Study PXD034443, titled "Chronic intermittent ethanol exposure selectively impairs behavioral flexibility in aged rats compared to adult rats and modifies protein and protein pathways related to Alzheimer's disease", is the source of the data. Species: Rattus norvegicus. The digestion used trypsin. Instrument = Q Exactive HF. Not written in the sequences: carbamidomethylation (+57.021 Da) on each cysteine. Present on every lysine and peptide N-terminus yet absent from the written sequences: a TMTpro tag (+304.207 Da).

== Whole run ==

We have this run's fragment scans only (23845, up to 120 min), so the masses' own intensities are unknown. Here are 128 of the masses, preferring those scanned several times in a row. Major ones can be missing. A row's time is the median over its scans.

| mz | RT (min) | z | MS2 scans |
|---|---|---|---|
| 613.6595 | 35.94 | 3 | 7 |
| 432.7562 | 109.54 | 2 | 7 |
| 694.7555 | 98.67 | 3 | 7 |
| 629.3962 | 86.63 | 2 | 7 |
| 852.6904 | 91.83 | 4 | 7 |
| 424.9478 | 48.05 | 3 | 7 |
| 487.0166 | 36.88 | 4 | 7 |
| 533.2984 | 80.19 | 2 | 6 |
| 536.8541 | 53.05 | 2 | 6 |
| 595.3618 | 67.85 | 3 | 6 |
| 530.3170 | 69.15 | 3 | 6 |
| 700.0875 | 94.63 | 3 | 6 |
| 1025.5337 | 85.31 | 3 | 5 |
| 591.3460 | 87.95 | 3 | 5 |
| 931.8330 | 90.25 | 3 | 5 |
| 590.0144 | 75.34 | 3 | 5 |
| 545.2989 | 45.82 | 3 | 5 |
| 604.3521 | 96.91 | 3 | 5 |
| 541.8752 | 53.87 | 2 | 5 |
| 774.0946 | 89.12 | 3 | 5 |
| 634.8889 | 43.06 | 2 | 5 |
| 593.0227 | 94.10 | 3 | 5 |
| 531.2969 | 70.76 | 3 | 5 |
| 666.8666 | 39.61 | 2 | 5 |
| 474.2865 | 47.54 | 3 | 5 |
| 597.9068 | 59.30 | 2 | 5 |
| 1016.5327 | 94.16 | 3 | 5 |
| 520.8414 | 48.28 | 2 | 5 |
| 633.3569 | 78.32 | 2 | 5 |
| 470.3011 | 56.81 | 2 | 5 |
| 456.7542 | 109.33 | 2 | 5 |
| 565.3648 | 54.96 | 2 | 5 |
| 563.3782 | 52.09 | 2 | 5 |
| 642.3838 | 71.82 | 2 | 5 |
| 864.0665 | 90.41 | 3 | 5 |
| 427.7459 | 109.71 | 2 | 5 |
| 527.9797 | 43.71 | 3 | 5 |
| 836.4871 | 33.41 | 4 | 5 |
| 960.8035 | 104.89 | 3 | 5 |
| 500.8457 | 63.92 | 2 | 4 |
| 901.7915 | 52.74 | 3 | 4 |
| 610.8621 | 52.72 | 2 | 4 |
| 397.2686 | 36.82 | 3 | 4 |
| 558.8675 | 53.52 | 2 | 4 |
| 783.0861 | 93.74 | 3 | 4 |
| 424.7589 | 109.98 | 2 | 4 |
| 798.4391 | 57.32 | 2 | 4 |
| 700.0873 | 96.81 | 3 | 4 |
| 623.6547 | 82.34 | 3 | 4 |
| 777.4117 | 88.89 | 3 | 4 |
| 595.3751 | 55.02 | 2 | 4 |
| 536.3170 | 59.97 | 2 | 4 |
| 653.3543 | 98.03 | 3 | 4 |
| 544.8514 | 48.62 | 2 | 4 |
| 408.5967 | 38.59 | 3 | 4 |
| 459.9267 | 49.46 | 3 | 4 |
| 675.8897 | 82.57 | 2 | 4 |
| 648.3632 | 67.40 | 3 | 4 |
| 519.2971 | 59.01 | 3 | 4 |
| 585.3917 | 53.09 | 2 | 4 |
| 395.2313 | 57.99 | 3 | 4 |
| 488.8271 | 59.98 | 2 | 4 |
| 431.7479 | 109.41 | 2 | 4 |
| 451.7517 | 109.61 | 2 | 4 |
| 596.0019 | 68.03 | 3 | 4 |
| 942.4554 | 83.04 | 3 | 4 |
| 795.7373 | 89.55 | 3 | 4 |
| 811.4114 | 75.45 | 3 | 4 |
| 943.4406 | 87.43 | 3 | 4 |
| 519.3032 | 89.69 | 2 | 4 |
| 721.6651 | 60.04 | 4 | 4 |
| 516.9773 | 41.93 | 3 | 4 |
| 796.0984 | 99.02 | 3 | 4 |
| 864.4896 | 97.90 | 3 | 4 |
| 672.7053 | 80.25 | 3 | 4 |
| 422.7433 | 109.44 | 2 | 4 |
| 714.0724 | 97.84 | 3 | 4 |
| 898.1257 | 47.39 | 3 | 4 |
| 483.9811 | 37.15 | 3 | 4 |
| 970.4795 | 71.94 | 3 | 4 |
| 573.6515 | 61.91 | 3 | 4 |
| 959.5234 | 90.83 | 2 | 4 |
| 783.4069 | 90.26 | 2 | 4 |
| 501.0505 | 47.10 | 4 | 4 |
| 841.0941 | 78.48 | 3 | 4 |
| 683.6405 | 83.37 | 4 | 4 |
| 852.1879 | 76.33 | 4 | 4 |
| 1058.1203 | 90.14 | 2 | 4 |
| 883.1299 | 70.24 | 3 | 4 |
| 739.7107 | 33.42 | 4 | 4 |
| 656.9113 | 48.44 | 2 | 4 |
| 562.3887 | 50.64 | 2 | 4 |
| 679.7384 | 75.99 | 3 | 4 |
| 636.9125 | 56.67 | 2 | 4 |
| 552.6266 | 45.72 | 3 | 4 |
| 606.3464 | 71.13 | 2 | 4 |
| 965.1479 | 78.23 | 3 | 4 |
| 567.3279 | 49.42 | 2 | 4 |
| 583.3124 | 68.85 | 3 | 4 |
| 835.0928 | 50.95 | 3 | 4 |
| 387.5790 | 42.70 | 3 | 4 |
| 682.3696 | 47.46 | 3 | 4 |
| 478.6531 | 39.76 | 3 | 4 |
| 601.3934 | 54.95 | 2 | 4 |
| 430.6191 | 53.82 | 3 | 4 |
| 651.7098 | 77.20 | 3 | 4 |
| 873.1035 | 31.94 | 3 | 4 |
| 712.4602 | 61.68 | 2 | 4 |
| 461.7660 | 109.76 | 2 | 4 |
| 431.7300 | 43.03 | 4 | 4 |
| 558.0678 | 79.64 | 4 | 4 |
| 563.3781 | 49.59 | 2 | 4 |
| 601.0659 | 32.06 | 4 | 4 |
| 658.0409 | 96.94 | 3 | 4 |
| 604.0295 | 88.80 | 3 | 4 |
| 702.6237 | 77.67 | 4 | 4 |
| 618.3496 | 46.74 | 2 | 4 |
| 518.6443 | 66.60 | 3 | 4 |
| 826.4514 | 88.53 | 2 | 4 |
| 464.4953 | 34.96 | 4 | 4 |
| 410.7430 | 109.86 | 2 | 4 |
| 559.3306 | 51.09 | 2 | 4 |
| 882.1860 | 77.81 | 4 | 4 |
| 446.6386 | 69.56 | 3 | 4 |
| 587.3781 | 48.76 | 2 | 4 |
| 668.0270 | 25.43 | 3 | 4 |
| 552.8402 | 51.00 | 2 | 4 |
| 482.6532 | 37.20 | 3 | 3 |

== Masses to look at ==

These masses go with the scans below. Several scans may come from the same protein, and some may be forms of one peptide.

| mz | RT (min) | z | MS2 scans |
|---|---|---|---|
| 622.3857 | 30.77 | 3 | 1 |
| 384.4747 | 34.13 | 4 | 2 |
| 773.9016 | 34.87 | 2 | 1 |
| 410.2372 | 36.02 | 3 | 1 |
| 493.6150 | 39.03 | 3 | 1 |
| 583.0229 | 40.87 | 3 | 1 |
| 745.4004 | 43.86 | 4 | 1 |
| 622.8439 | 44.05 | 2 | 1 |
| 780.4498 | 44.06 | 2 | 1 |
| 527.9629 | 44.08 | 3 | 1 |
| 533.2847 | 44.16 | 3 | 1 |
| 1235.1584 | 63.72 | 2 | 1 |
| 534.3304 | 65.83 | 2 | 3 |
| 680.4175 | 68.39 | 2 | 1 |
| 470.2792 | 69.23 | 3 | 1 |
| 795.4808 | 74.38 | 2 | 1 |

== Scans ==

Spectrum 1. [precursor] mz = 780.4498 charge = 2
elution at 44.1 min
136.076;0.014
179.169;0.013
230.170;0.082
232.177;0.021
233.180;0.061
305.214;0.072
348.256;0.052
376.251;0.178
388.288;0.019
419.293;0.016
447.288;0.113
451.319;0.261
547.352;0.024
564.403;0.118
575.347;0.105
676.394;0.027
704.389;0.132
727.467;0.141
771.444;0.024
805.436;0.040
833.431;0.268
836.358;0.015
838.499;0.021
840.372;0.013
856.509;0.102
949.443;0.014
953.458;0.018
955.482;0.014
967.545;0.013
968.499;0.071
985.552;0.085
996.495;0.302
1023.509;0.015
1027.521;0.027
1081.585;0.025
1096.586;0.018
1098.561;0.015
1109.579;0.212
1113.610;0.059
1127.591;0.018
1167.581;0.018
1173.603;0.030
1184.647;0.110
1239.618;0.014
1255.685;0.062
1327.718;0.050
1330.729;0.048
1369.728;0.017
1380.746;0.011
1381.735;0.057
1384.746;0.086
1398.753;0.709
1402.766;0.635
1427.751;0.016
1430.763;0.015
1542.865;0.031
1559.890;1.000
Top candidate: AAQEEYIK
Probability correct: 0.99
Matched peaks:
y1 451.32
y2 564.40
y3 727.47
y4 856.51
y5 985.55
y6 1113.61
y7 1184.65
b1 376.25
b2 447.29
b3 575.35
b4 704.39
b5 833.43
b6 996.50
b7 1109.58
y4-H2O 838.50
y5-H2O 967.55
y6-NH3 1096.59
a1 348.26
a2 419.29
a3 547.35
a4 676.39
a5 805.44
a6 968.50
a7 1081.59
prec-H2O++ 771.44
prec 1559.89
Imm-Y 136.08
cleaved tag 305.21

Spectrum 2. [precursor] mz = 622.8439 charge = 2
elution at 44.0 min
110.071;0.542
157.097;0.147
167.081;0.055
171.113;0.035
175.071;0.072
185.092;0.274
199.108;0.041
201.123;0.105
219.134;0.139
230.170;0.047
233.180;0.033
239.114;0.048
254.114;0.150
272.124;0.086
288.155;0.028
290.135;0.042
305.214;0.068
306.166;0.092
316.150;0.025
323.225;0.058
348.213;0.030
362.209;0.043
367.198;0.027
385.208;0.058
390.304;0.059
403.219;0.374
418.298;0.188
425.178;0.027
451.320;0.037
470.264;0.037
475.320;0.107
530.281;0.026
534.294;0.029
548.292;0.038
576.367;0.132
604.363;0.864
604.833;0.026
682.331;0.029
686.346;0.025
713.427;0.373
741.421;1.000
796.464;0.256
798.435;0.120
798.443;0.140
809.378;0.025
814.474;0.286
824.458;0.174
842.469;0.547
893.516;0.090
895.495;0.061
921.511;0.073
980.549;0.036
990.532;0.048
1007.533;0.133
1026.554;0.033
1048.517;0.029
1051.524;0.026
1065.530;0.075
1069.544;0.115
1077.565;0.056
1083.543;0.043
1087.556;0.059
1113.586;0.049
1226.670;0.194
Top candidate: IGEHTPSSL
Probability correct: 0.99
Matched peaks:
y2 219.13
y3 306.17
y4 403.22
b1 418.30
b2 475.32
b3 604.36
b4 741.42
b5 842.47
b6++ 470.26
b7 1026.55
b8 1113.59
y2-H2O 201.12
y3-H2O 288.16
y4-H2O 385.21
y8-H2O 809.38
b4-H2O++ 362.21
b5-H2O 824.46
b6-H2O 921.51
b8-H2O++ 548.29
a1 390.30
a3 576.37
a4 713.43
a5 814.47
internal PS-CO 157.10
internal PS-H2O 167.08
internal TP-CO 171.11
internal SS 175.07
internal PS 185.09
internal TP 199.11
internal HT 239.11
internal PSS-H2O 254.11
internal PSS 272.12
internal GEHT 425.18
Imm-H 110.07
cleaved tag 305.21

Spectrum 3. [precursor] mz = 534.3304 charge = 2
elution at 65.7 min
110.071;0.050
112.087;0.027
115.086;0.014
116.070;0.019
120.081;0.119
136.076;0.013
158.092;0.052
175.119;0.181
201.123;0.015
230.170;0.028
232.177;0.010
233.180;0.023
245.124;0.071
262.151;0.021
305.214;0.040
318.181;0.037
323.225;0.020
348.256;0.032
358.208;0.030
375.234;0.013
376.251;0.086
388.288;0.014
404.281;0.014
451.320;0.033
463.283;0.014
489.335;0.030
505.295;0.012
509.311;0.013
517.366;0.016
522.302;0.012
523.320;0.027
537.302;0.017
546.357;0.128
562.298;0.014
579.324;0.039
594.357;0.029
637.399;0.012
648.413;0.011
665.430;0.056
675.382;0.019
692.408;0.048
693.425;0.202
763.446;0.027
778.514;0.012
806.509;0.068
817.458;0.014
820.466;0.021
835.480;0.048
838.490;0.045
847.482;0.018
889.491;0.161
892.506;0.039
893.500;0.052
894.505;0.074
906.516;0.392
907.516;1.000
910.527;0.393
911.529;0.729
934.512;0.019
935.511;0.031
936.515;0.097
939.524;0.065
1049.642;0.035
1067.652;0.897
Top candidate: ALGFLSR
Probability correct: 0.99
Matched peaks:
y1 175.12
y2 262.15
y3 375.23
y4 522.30
y5 579.32
y6 692.41
b1 376.25
b2 489.34
b3 546.36
b4 693.43
b5 806.51
y1-NH3 158.09
y2-NH3 245.12
y3-NH3 358.21
y5-NH3 562.30
y6-NH3 675.38
a1 348.26
a4 665.43
a5 778.51
prec 1067.65
Imm-R-NH3 112.09
Imm-F 120.08
cleaved tag 305.21

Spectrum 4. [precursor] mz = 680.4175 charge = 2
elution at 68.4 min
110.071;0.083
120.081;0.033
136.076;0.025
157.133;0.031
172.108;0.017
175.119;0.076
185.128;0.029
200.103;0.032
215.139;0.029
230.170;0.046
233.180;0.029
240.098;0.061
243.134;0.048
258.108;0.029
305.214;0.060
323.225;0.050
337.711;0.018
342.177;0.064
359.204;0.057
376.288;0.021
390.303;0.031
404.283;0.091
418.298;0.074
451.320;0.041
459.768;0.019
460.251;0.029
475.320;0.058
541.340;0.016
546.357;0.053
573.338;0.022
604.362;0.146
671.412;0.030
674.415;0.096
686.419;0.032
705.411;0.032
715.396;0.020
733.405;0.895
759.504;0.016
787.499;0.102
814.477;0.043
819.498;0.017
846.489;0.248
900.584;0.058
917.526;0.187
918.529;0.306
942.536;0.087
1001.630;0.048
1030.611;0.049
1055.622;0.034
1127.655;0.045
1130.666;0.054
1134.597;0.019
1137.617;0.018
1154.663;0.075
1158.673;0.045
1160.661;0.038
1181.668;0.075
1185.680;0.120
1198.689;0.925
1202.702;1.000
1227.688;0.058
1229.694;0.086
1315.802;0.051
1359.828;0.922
Top candidate: LQQLLTPSR
Probability correct: 0.90
Matched peaks:
y1 175.12
y3 359.20
y4 460.25
y5 573.34
y6 686.42
y7 814.48
y8 942.54
b1 418.30
b2 546.36
b3 674.42
b4 787.50
b5 900.58
b6 1001.63
y3-NH3 342.18
a1 390.30
a4 759.50
prec-H2O++ 671.41
prec 1359.83
cleaved tag 305.21

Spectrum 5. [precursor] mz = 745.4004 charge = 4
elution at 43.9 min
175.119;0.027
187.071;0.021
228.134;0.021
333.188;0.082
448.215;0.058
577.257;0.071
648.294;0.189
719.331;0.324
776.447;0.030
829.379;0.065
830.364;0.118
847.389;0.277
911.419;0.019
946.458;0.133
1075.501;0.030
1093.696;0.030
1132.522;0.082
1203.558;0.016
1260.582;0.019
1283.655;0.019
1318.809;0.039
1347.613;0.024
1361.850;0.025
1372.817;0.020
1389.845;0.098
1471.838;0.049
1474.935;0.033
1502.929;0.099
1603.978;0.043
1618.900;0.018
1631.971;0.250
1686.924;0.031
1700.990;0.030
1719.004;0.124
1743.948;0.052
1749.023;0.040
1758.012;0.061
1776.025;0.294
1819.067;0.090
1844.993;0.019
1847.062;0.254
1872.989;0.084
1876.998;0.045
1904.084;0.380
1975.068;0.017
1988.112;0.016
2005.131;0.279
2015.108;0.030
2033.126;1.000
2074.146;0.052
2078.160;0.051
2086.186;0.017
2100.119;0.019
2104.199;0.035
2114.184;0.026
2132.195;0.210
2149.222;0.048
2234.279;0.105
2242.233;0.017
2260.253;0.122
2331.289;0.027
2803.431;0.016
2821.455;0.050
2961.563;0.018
Top candidate: RAEKPGAALESGAGEVQAAEDASR
Probability correct: 0.99
Matched peaks:
y1 175.12
y3 333.19
y4 448.22
y5 577.26
y6 648.29
y7 719.33
y8 847.39
y9 946.46
y10 1075.50
y11 1132.52
y12 1203.56
y13 1260.58
y14 1347.61
b4 1093.70
b7 1318.81
b8 1389.85
b9 1502.93
b10 1631.97
b11 1719.00
b12 1776.03
b13 1847.06
b14 1904.08
b15 2033.13
b16 2132.20
b17 2260.25
b18 2331.29
y8-H2O 829.38
y8-NH3 830.36
b8-NH3 1372.82
b11-H2O 1700.99
b12-H2O 1758.01
b15-H2O 2015.11
b16-H2O 2114.18
b17-H2O 2242.23
a8 1361.85
a9 1474.94
a10 1603.98
a13 1819.07
a15 2005.13
a16 2104.20
internal GE 187.07
internal VQ 228.13

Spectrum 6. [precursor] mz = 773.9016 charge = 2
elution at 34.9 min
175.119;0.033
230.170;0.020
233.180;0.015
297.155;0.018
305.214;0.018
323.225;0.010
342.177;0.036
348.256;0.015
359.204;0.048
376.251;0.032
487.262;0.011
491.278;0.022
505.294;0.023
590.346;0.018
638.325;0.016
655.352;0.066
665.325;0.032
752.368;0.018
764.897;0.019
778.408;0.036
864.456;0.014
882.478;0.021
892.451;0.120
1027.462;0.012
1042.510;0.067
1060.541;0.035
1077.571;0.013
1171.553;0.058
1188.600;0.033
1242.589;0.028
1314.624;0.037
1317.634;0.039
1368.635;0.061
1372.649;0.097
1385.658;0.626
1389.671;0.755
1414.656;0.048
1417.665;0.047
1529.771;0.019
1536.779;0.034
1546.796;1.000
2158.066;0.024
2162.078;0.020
Top candidate: AECLNPAQPSR
Probability correct: 0.99
Matched peaks:
y1 175.12
y3 359.20
y4 487.26
y6 655.35
y8 882.48
y9 1042.51
y10 1171.55
b1 376.25
b2 505.29
b3 665.33
b4 778.41
b5 892.45
b7 1060.54
b8 1188.60
y3-NH3 342.18
y6-NH3 638.33
y7-NH3 752.37
a1 348.26
a5 864.46
prec-H2O++ 764.90
prec 1546.80
cleaved tag 305.21

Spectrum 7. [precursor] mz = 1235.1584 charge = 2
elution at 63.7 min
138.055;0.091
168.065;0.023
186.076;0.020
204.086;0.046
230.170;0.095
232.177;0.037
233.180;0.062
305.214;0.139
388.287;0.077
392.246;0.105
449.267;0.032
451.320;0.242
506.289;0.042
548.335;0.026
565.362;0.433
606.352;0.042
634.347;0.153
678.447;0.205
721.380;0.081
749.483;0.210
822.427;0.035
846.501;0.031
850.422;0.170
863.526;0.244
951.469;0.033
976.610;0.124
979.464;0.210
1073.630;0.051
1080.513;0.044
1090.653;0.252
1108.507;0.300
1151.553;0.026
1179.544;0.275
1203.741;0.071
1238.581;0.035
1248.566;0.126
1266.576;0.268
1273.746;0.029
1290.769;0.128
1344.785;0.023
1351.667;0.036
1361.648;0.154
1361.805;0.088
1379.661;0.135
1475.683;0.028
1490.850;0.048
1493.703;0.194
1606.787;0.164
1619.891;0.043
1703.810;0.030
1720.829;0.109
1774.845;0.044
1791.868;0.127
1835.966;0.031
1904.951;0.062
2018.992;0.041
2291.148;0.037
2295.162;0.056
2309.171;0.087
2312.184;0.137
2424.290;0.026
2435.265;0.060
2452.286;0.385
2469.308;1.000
Top candidate: SGGQSEEEASINLNAINK
Probability correct: 0.99
Matched peaks:
y1 451.32
y2 565.36
y3 678.45
y4 749.48
y5 863.53
y6 976.61
y7 1090.65
y8 1203.74
y9 1290.77
y10 1361.81
y11 1490.85
y12 1619.89
y14 1835.97
b1 392.25
b2 449.27
b3 506.29
b4 634.35
b5 721.38
b6 850.42
b7 979.46
b8 1108.51
b9 1179.54
b10 1266.58
b11 1379.66
b12 1493.70
b13 1606.79
b14 1720.83
b15 1791.87
b16 1904.95
b17 2018.99
y2-NH3 548.34
y5-NH3 846.50
y7-NH3 1073.63
y9-NH3 1273.75
y10-NH3 1344.79
b10-H2O 1248.57
b11-H2O 1361.65
b12-H2O 1475.68
b14-NH3 1703.81
b15-NH3 1774.85
a4 606.35
a6 822.43
a7 951.47
a8 1080.51
a9 1151.55
a10 1238.58
a11 1351.67
prec 2469.31
cleaved tag 305.21

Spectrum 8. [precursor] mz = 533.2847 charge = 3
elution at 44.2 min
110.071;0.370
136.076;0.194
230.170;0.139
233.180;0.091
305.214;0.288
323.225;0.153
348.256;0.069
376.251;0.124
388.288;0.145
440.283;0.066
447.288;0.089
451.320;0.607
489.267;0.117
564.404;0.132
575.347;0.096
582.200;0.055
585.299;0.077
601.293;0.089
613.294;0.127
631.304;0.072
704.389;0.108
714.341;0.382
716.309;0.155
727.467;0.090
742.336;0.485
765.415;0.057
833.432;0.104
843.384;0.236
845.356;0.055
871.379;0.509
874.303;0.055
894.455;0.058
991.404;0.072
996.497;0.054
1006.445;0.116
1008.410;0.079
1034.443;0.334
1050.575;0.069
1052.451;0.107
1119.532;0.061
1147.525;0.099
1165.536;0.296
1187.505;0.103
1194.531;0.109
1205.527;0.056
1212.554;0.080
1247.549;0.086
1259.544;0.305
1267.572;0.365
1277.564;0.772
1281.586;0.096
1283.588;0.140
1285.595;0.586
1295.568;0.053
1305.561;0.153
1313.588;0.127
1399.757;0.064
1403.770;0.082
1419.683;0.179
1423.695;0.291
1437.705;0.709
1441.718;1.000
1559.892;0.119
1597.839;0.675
Compared with scan 1, the neutral mass is about 37.95 Da heavier. Shared peaks include that scan's b1, b2, b3, y1, y2 and y3. Moved by the same mass: that scan's b4 to 742.34, b5 to 871.38, b6 to 1034.44, b7 to 1147.53.
Top candidate: AAQEEYIK plus a calcium ion in place of two protons (+37.947 Da), site not determined
Probability correct: 0.90
Matched peaks:
y1 451.32
y2 564.40
y3 727.47
b1 376.25
b2 447.29
b3 575.35
b4 742.34
b5 871.38
b6 1034.44
b7 1147.53
a1 348.26
a4 714.34
a5 843.38
a6 1006.45
a7 1119.53
prec 1597.84
Imm-Y 136.08
cleaved tag 305.21

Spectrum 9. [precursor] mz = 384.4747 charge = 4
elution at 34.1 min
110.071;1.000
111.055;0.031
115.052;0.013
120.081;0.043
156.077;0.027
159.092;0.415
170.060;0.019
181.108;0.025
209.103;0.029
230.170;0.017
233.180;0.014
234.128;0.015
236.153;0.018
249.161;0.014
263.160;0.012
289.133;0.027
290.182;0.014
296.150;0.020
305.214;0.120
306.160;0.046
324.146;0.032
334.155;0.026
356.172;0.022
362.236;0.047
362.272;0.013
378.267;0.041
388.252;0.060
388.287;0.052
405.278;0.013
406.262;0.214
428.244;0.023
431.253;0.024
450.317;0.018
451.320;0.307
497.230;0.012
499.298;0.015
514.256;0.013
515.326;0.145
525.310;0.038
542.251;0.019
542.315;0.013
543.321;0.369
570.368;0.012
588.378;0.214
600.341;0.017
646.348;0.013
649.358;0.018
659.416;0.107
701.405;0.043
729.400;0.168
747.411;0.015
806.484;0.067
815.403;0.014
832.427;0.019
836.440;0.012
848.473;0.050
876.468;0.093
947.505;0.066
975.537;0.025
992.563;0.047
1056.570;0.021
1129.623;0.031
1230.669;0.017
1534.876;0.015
Top candidate: THWFAHK
Probability correct: 0.99
Matched peaks:
y1 451.32
y2 588.38
y3 659.42
y4 806.48
y5 992.56
y6 1129.62
b1 406.26
b2 543.32
b3 729.40
b4 876.47
b5 947.51
y2-H2O 570.37
y5-NH3 975.54
b2-H2O 525.31
b2-H2O++ 263.16
a1 378.27
a2 515.33
a3 701.41
a4 848.47
prec 1534.88
internal AH-CO 181.11
internal AH 209.10
internal HW-CO 296.15
internal WF-CO 306.16
internal HW 324.15
internal WF 334.16
internal FAH 356.17
internal HWFA 542.25
Imm-H 110.07
Imm-F 120.08
Imm-W 159.09
cleaved tag 305.21

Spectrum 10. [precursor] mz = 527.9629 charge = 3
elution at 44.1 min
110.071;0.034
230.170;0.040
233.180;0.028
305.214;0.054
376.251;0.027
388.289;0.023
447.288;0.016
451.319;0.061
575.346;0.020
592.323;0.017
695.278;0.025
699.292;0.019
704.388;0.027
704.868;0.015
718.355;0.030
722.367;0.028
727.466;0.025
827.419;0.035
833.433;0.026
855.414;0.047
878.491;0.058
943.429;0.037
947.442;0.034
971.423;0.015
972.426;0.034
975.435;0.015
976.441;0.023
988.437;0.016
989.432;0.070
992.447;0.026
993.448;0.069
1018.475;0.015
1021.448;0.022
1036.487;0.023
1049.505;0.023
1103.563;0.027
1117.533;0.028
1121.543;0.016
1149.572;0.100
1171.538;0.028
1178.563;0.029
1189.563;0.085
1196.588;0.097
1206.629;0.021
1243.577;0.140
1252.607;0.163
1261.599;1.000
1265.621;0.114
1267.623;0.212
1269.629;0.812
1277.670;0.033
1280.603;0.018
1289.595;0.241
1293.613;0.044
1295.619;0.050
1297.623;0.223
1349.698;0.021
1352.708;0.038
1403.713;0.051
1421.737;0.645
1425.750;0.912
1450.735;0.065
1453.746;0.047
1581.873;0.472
Top candidate: AAQEEYIK plus a sodium ion in place of a proton (+21.982 Da), site not determined
Probability correct: 0.40
Matched peaks:
y1 451.32
y3 727.47
y4 878.49
y7 1206.63
b1 376.25
b2 447.29
b3 575.35
b4 704.39
b5 855.41
b6 1018.48
a5 827.42
prec 1581.87
cleaved tag 305.21

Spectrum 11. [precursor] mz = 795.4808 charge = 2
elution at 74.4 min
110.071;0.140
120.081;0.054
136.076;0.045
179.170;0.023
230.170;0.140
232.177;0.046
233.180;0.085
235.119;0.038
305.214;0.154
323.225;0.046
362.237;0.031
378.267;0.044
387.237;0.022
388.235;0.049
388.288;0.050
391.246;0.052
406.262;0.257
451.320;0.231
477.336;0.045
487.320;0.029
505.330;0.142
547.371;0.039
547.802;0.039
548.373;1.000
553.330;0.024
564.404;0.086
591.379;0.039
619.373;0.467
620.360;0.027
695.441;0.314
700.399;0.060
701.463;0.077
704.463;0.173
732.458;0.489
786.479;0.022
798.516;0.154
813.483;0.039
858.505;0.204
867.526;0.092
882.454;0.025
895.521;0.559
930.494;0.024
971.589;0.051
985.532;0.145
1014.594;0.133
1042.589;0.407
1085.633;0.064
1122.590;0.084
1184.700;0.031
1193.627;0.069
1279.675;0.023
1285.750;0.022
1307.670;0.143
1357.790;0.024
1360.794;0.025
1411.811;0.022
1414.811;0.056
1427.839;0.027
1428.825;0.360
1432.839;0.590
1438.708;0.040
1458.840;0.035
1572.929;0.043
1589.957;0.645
Top candidate: TVNIYFPK
Probability correct: 0.99
Matched peaks:
y1 451.32
y2 548.37
y3 695.44
y4 858.51
y5 971.59
y6 1085.63
y7 1184.70
b1 406.26
b2 505.33
b3 619.37
b4 732.46
b5 895.52
b6 1042.59
b2-H2O 487.32
a1 378.27
a2 477.34
a3 591.38
a4 704.46
a5 867.53
a6 1014.59
prec-H2O++ 786.48
prec 1589.96
Imm-F 120.08
Imm-Y 136.08
cleaved tag 305.21

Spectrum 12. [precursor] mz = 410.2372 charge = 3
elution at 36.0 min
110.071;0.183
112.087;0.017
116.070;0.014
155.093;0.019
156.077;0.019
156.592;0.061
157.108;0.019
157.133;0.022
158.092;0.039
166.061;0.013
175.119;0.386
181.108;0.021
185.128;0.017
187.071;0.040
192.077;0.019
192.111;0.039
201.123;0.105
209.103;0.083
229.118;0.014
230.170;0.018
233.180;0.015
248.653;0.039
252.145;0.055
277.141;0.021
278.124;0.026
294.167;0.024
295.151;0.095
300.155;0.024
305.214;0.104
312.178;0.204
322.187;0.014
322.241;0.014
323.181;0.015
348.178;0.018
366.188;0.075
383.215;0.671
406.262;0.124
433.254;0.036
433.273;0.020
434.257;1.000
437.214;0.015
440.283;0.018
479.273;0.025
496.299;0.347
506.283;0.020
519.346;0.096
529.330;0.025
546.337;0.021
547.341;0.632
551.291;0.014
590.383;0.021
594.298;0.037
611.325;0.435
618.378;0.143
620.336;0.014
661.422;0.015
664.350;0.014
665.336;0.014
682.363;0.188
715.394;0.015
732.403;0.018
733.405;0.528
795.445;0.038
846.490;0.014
Top candidate: ELADIAHR
Probability correct: 0.99
Matched peaks:
y1 175.12
y2 312.18
y2++ 156.59
y3 383.22
y3++ 192.11
y4 496.30
y4++ 248.65
y5 611.33
y6 682.36
y7 795.45
b1 434.26
b2 547.34
b3 618.38
b4 733.41
b5 846.49
y1-H2O 157.11
y1-NH3 158.09
y2-H2O 294.17
y2-NH3 295.15
y3-NH3 366.19
y4-NH3 479.27
y5-NH3 594.30
y6-H2O 664.35
y6-NH3 665.34
b2-H2O 529.33
b4-H2O 715.39
a1 406.26
a2 519.35
a3 590.38
internal LA-CO 157.13
internal AH-CO 181.11
internal LA 185.13
internal AD 187.07
internal DI-CO 201.12
internal AH 209.10
internal DI 229.12
internal LAD 300.16
internal IAH 322.19
internal DIAH 437.21
Imm-H 110.07
Imm-R-NH3 112.09
cleaved tag 305.21

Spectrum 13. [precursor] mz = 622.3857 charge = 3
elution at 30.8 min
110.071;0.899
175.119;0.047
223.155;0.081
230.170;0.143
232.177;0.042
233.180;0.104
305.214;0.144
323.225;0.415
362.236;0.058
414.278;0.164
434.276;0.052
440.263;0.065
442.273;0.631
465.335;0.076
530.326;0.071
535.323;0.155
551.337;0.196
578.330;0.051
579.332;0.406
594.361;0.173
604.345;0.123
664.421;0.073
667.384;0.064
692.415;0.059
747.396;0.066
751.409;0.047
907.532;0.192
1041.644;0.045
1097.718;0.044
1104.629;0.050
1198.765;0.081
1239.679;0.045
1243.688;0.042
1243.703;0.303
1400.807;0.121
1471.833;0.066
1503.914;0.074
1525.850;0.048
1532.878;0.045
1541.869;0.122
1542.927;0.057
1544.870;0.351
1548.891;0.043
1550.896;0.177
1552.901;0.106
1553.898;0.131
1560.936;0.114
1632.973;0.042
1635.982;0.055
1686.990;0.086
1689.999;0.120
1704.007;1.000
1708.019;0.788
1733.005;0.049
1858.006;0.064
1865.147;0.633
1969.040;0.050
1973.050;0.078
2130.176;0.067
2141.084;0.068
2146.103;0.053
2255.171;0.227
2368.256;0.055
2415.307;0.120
Top candidate: unassigned

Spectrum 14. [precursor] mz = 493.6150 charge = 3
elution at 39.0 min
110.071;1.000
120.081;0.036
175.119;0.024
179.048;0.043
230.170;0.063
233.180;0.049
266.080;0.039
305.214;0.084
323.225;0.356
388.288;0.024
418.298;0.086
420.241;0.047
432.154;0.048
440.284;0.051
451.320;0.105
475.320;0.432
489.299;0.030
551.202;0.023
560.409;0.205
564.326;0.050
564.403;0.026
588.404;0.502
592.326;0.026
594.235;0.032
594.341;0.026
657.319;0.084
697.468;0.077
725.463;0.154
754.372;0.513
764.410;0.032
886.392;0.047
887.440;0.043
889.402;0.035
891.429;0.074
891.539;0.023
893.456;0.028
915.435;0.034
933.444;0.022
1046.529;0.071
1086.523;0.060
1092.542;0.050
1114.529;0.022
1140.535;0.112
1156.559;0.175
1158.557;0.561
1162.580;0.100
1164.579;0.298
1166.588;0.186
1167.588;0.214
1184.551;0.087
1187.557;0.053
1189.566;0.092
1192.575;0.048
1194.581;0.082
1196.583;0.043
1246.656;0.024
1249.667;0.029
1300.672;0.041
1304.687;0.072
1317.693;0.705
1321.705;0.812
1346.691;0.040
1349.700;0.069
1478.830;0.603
Top candidate: no reliable match

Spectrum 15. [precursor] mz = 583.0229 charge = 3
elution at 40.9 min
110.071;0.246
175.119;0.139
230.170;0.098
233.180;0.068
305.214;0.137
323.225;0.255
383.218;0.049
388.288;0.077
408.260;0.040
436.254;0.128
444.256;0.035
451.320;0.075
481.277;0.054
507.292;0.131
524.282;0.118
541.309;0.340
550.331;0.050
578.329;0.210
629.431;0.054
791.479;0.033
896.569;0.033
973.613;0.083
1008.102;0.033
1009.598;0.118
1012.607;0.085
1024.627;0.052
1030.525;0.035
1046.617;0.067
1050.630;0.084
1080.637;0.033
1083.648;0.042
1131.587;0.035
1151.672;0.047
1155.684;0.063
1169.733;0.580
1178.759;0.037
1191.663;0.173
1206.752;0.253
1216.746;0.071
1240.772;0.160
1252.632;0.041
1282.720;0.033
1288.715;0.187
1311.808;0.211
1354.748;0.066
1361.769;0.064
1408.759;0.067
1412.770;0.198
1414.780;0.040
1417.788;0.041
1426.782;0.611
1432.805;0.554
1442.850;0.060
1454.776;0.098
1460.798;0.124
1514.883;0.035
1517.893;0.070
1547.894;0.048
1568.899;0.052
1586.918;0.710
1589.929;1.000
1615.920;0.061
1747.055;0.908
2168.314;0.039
Top candidate: MAAPVKPPATR
Probability correct: 0.99
Matched peaks:
y1 175.12
y4 444.26
y5 541.31
y6 973.61
y8 1169.73
y9 1240.77
y10 1311.81
b1 436.25
b2 507.29
b3 578.33
b6 1206.75
y5-NH3 524.28
a1 408.26
a3 550.33
a6 1178.76
prec 1747.06
internal PVK 629.43
cleaved tag 305.21

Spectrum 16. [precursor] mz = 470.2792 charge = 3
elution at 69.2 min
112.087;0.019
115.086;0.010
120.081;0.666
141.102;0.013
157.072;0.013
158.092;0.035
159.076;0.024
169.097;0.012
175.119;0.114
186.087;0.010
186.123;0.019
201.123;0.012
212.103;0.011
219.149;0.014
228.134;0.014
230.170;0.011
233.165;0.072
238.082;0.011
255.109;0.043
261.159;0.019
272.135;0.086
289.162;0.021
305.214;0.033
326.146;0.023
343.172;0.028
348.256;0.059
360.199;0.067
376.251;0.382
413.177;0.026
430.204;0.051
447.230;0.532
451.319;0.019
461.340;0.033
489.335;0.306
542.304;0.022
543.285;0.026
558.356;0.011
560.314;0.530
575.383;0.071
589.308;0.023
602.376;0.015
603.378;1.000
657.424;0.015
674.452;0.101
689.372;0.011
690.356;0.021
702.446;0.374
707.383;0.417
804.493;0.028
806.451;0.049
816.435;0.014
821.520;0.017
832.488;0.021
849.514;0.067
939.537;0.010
Top candidate: AINVFISANR
Probability correct: 0.99
Matched peaks:
y1 175.12
y2 289.16
y3 360.20
y4 447.23
y5 560.31
y6 707.38
y7 806.45
b1 376.25
b2 489.34
b3 603.38
b4 702.45
b5 849.51
y1-NH3 158.09
y2-NH3 272.14
y3-NH3 343.17
y4-NH3 430.20
y5-H2O 542.30
y5-NH3 543.29
y6-H2O 689.37
y6-NH3 690.36
b5-NH3 832.49
a1 348.26
a2 461.34
a3 575.38
a4 674.45
a5 821.52
internal SA 159.08
internal AN 186.09
internal IS 201.12
internal IN 228.13
internal FI-CO 233.17
internal FI 261.16
Imm-R-NH3 112.09
Imm-F 120.08
cleaved tag 305.21

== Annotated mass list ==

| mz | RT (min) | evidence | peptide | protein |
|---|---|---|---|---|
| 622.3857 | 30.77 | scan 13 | not assigned | - |
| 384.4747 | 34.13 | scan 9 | THWFAHK | Ankmy2 |
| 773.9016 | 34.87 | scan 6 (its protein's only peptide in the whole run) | AECLNPAQPSR | Nid1 (rests on one peptide) |
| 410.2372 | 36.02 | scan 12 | ELADIAHR | Aldoa |
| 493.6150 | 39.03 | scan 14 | not assigned | - |
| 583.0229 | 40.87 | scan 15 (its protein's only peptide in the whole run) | MAAPVKPPATR | Srgap2 (rests on one peptide) |
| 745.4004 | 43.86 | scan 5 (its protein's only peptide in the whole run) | RAEKPGAALESGAGEVQAAEDASR | Amer2 (rests on one peptide) |
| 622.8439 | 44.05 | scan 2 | IGEHTPSSL | Aldoa |
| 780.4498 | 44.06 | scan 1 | AAQEEYIK | Aldoa |
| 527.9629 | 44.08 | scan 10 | AAQEEYIK with a sodium ion in place of a proton (+21.982 Da); the site is not settled (only a guess) | Aldoa, if the peptide is right |
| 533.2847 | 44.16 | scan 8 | AAQEEYIK with a calcium ion in place of two protons (+37.947 Da); the site is not settled | Aldoa |
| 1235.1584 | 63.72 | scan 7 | SGGQSEEEASINLNAINK | Aldoa |
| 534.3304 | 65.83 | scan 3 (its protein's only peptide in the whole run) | ALGFLSR | Tmem186 (rests on one peptide) |
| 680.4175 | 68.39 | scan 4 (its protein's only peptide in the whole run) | LQQLLTPSR | Dennd4b (rests on one peptide) |
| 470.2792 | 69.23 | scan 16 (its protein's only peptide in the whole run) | AINVFISANR | Pdcd10 (rests on one peptide) |
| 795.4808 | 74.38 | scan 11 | TVNIYFPK | Plaa |

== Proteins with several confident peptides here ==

- Scans 1, 2, 7, 8 and 12: 4 peptides of Fructose-bisphosphate aldolase A (Aldoa, P05065). These scans cover residues 15-22, 154-162, 272-289 and 323-330 of its 364 residues. Scan 10 may belong here too.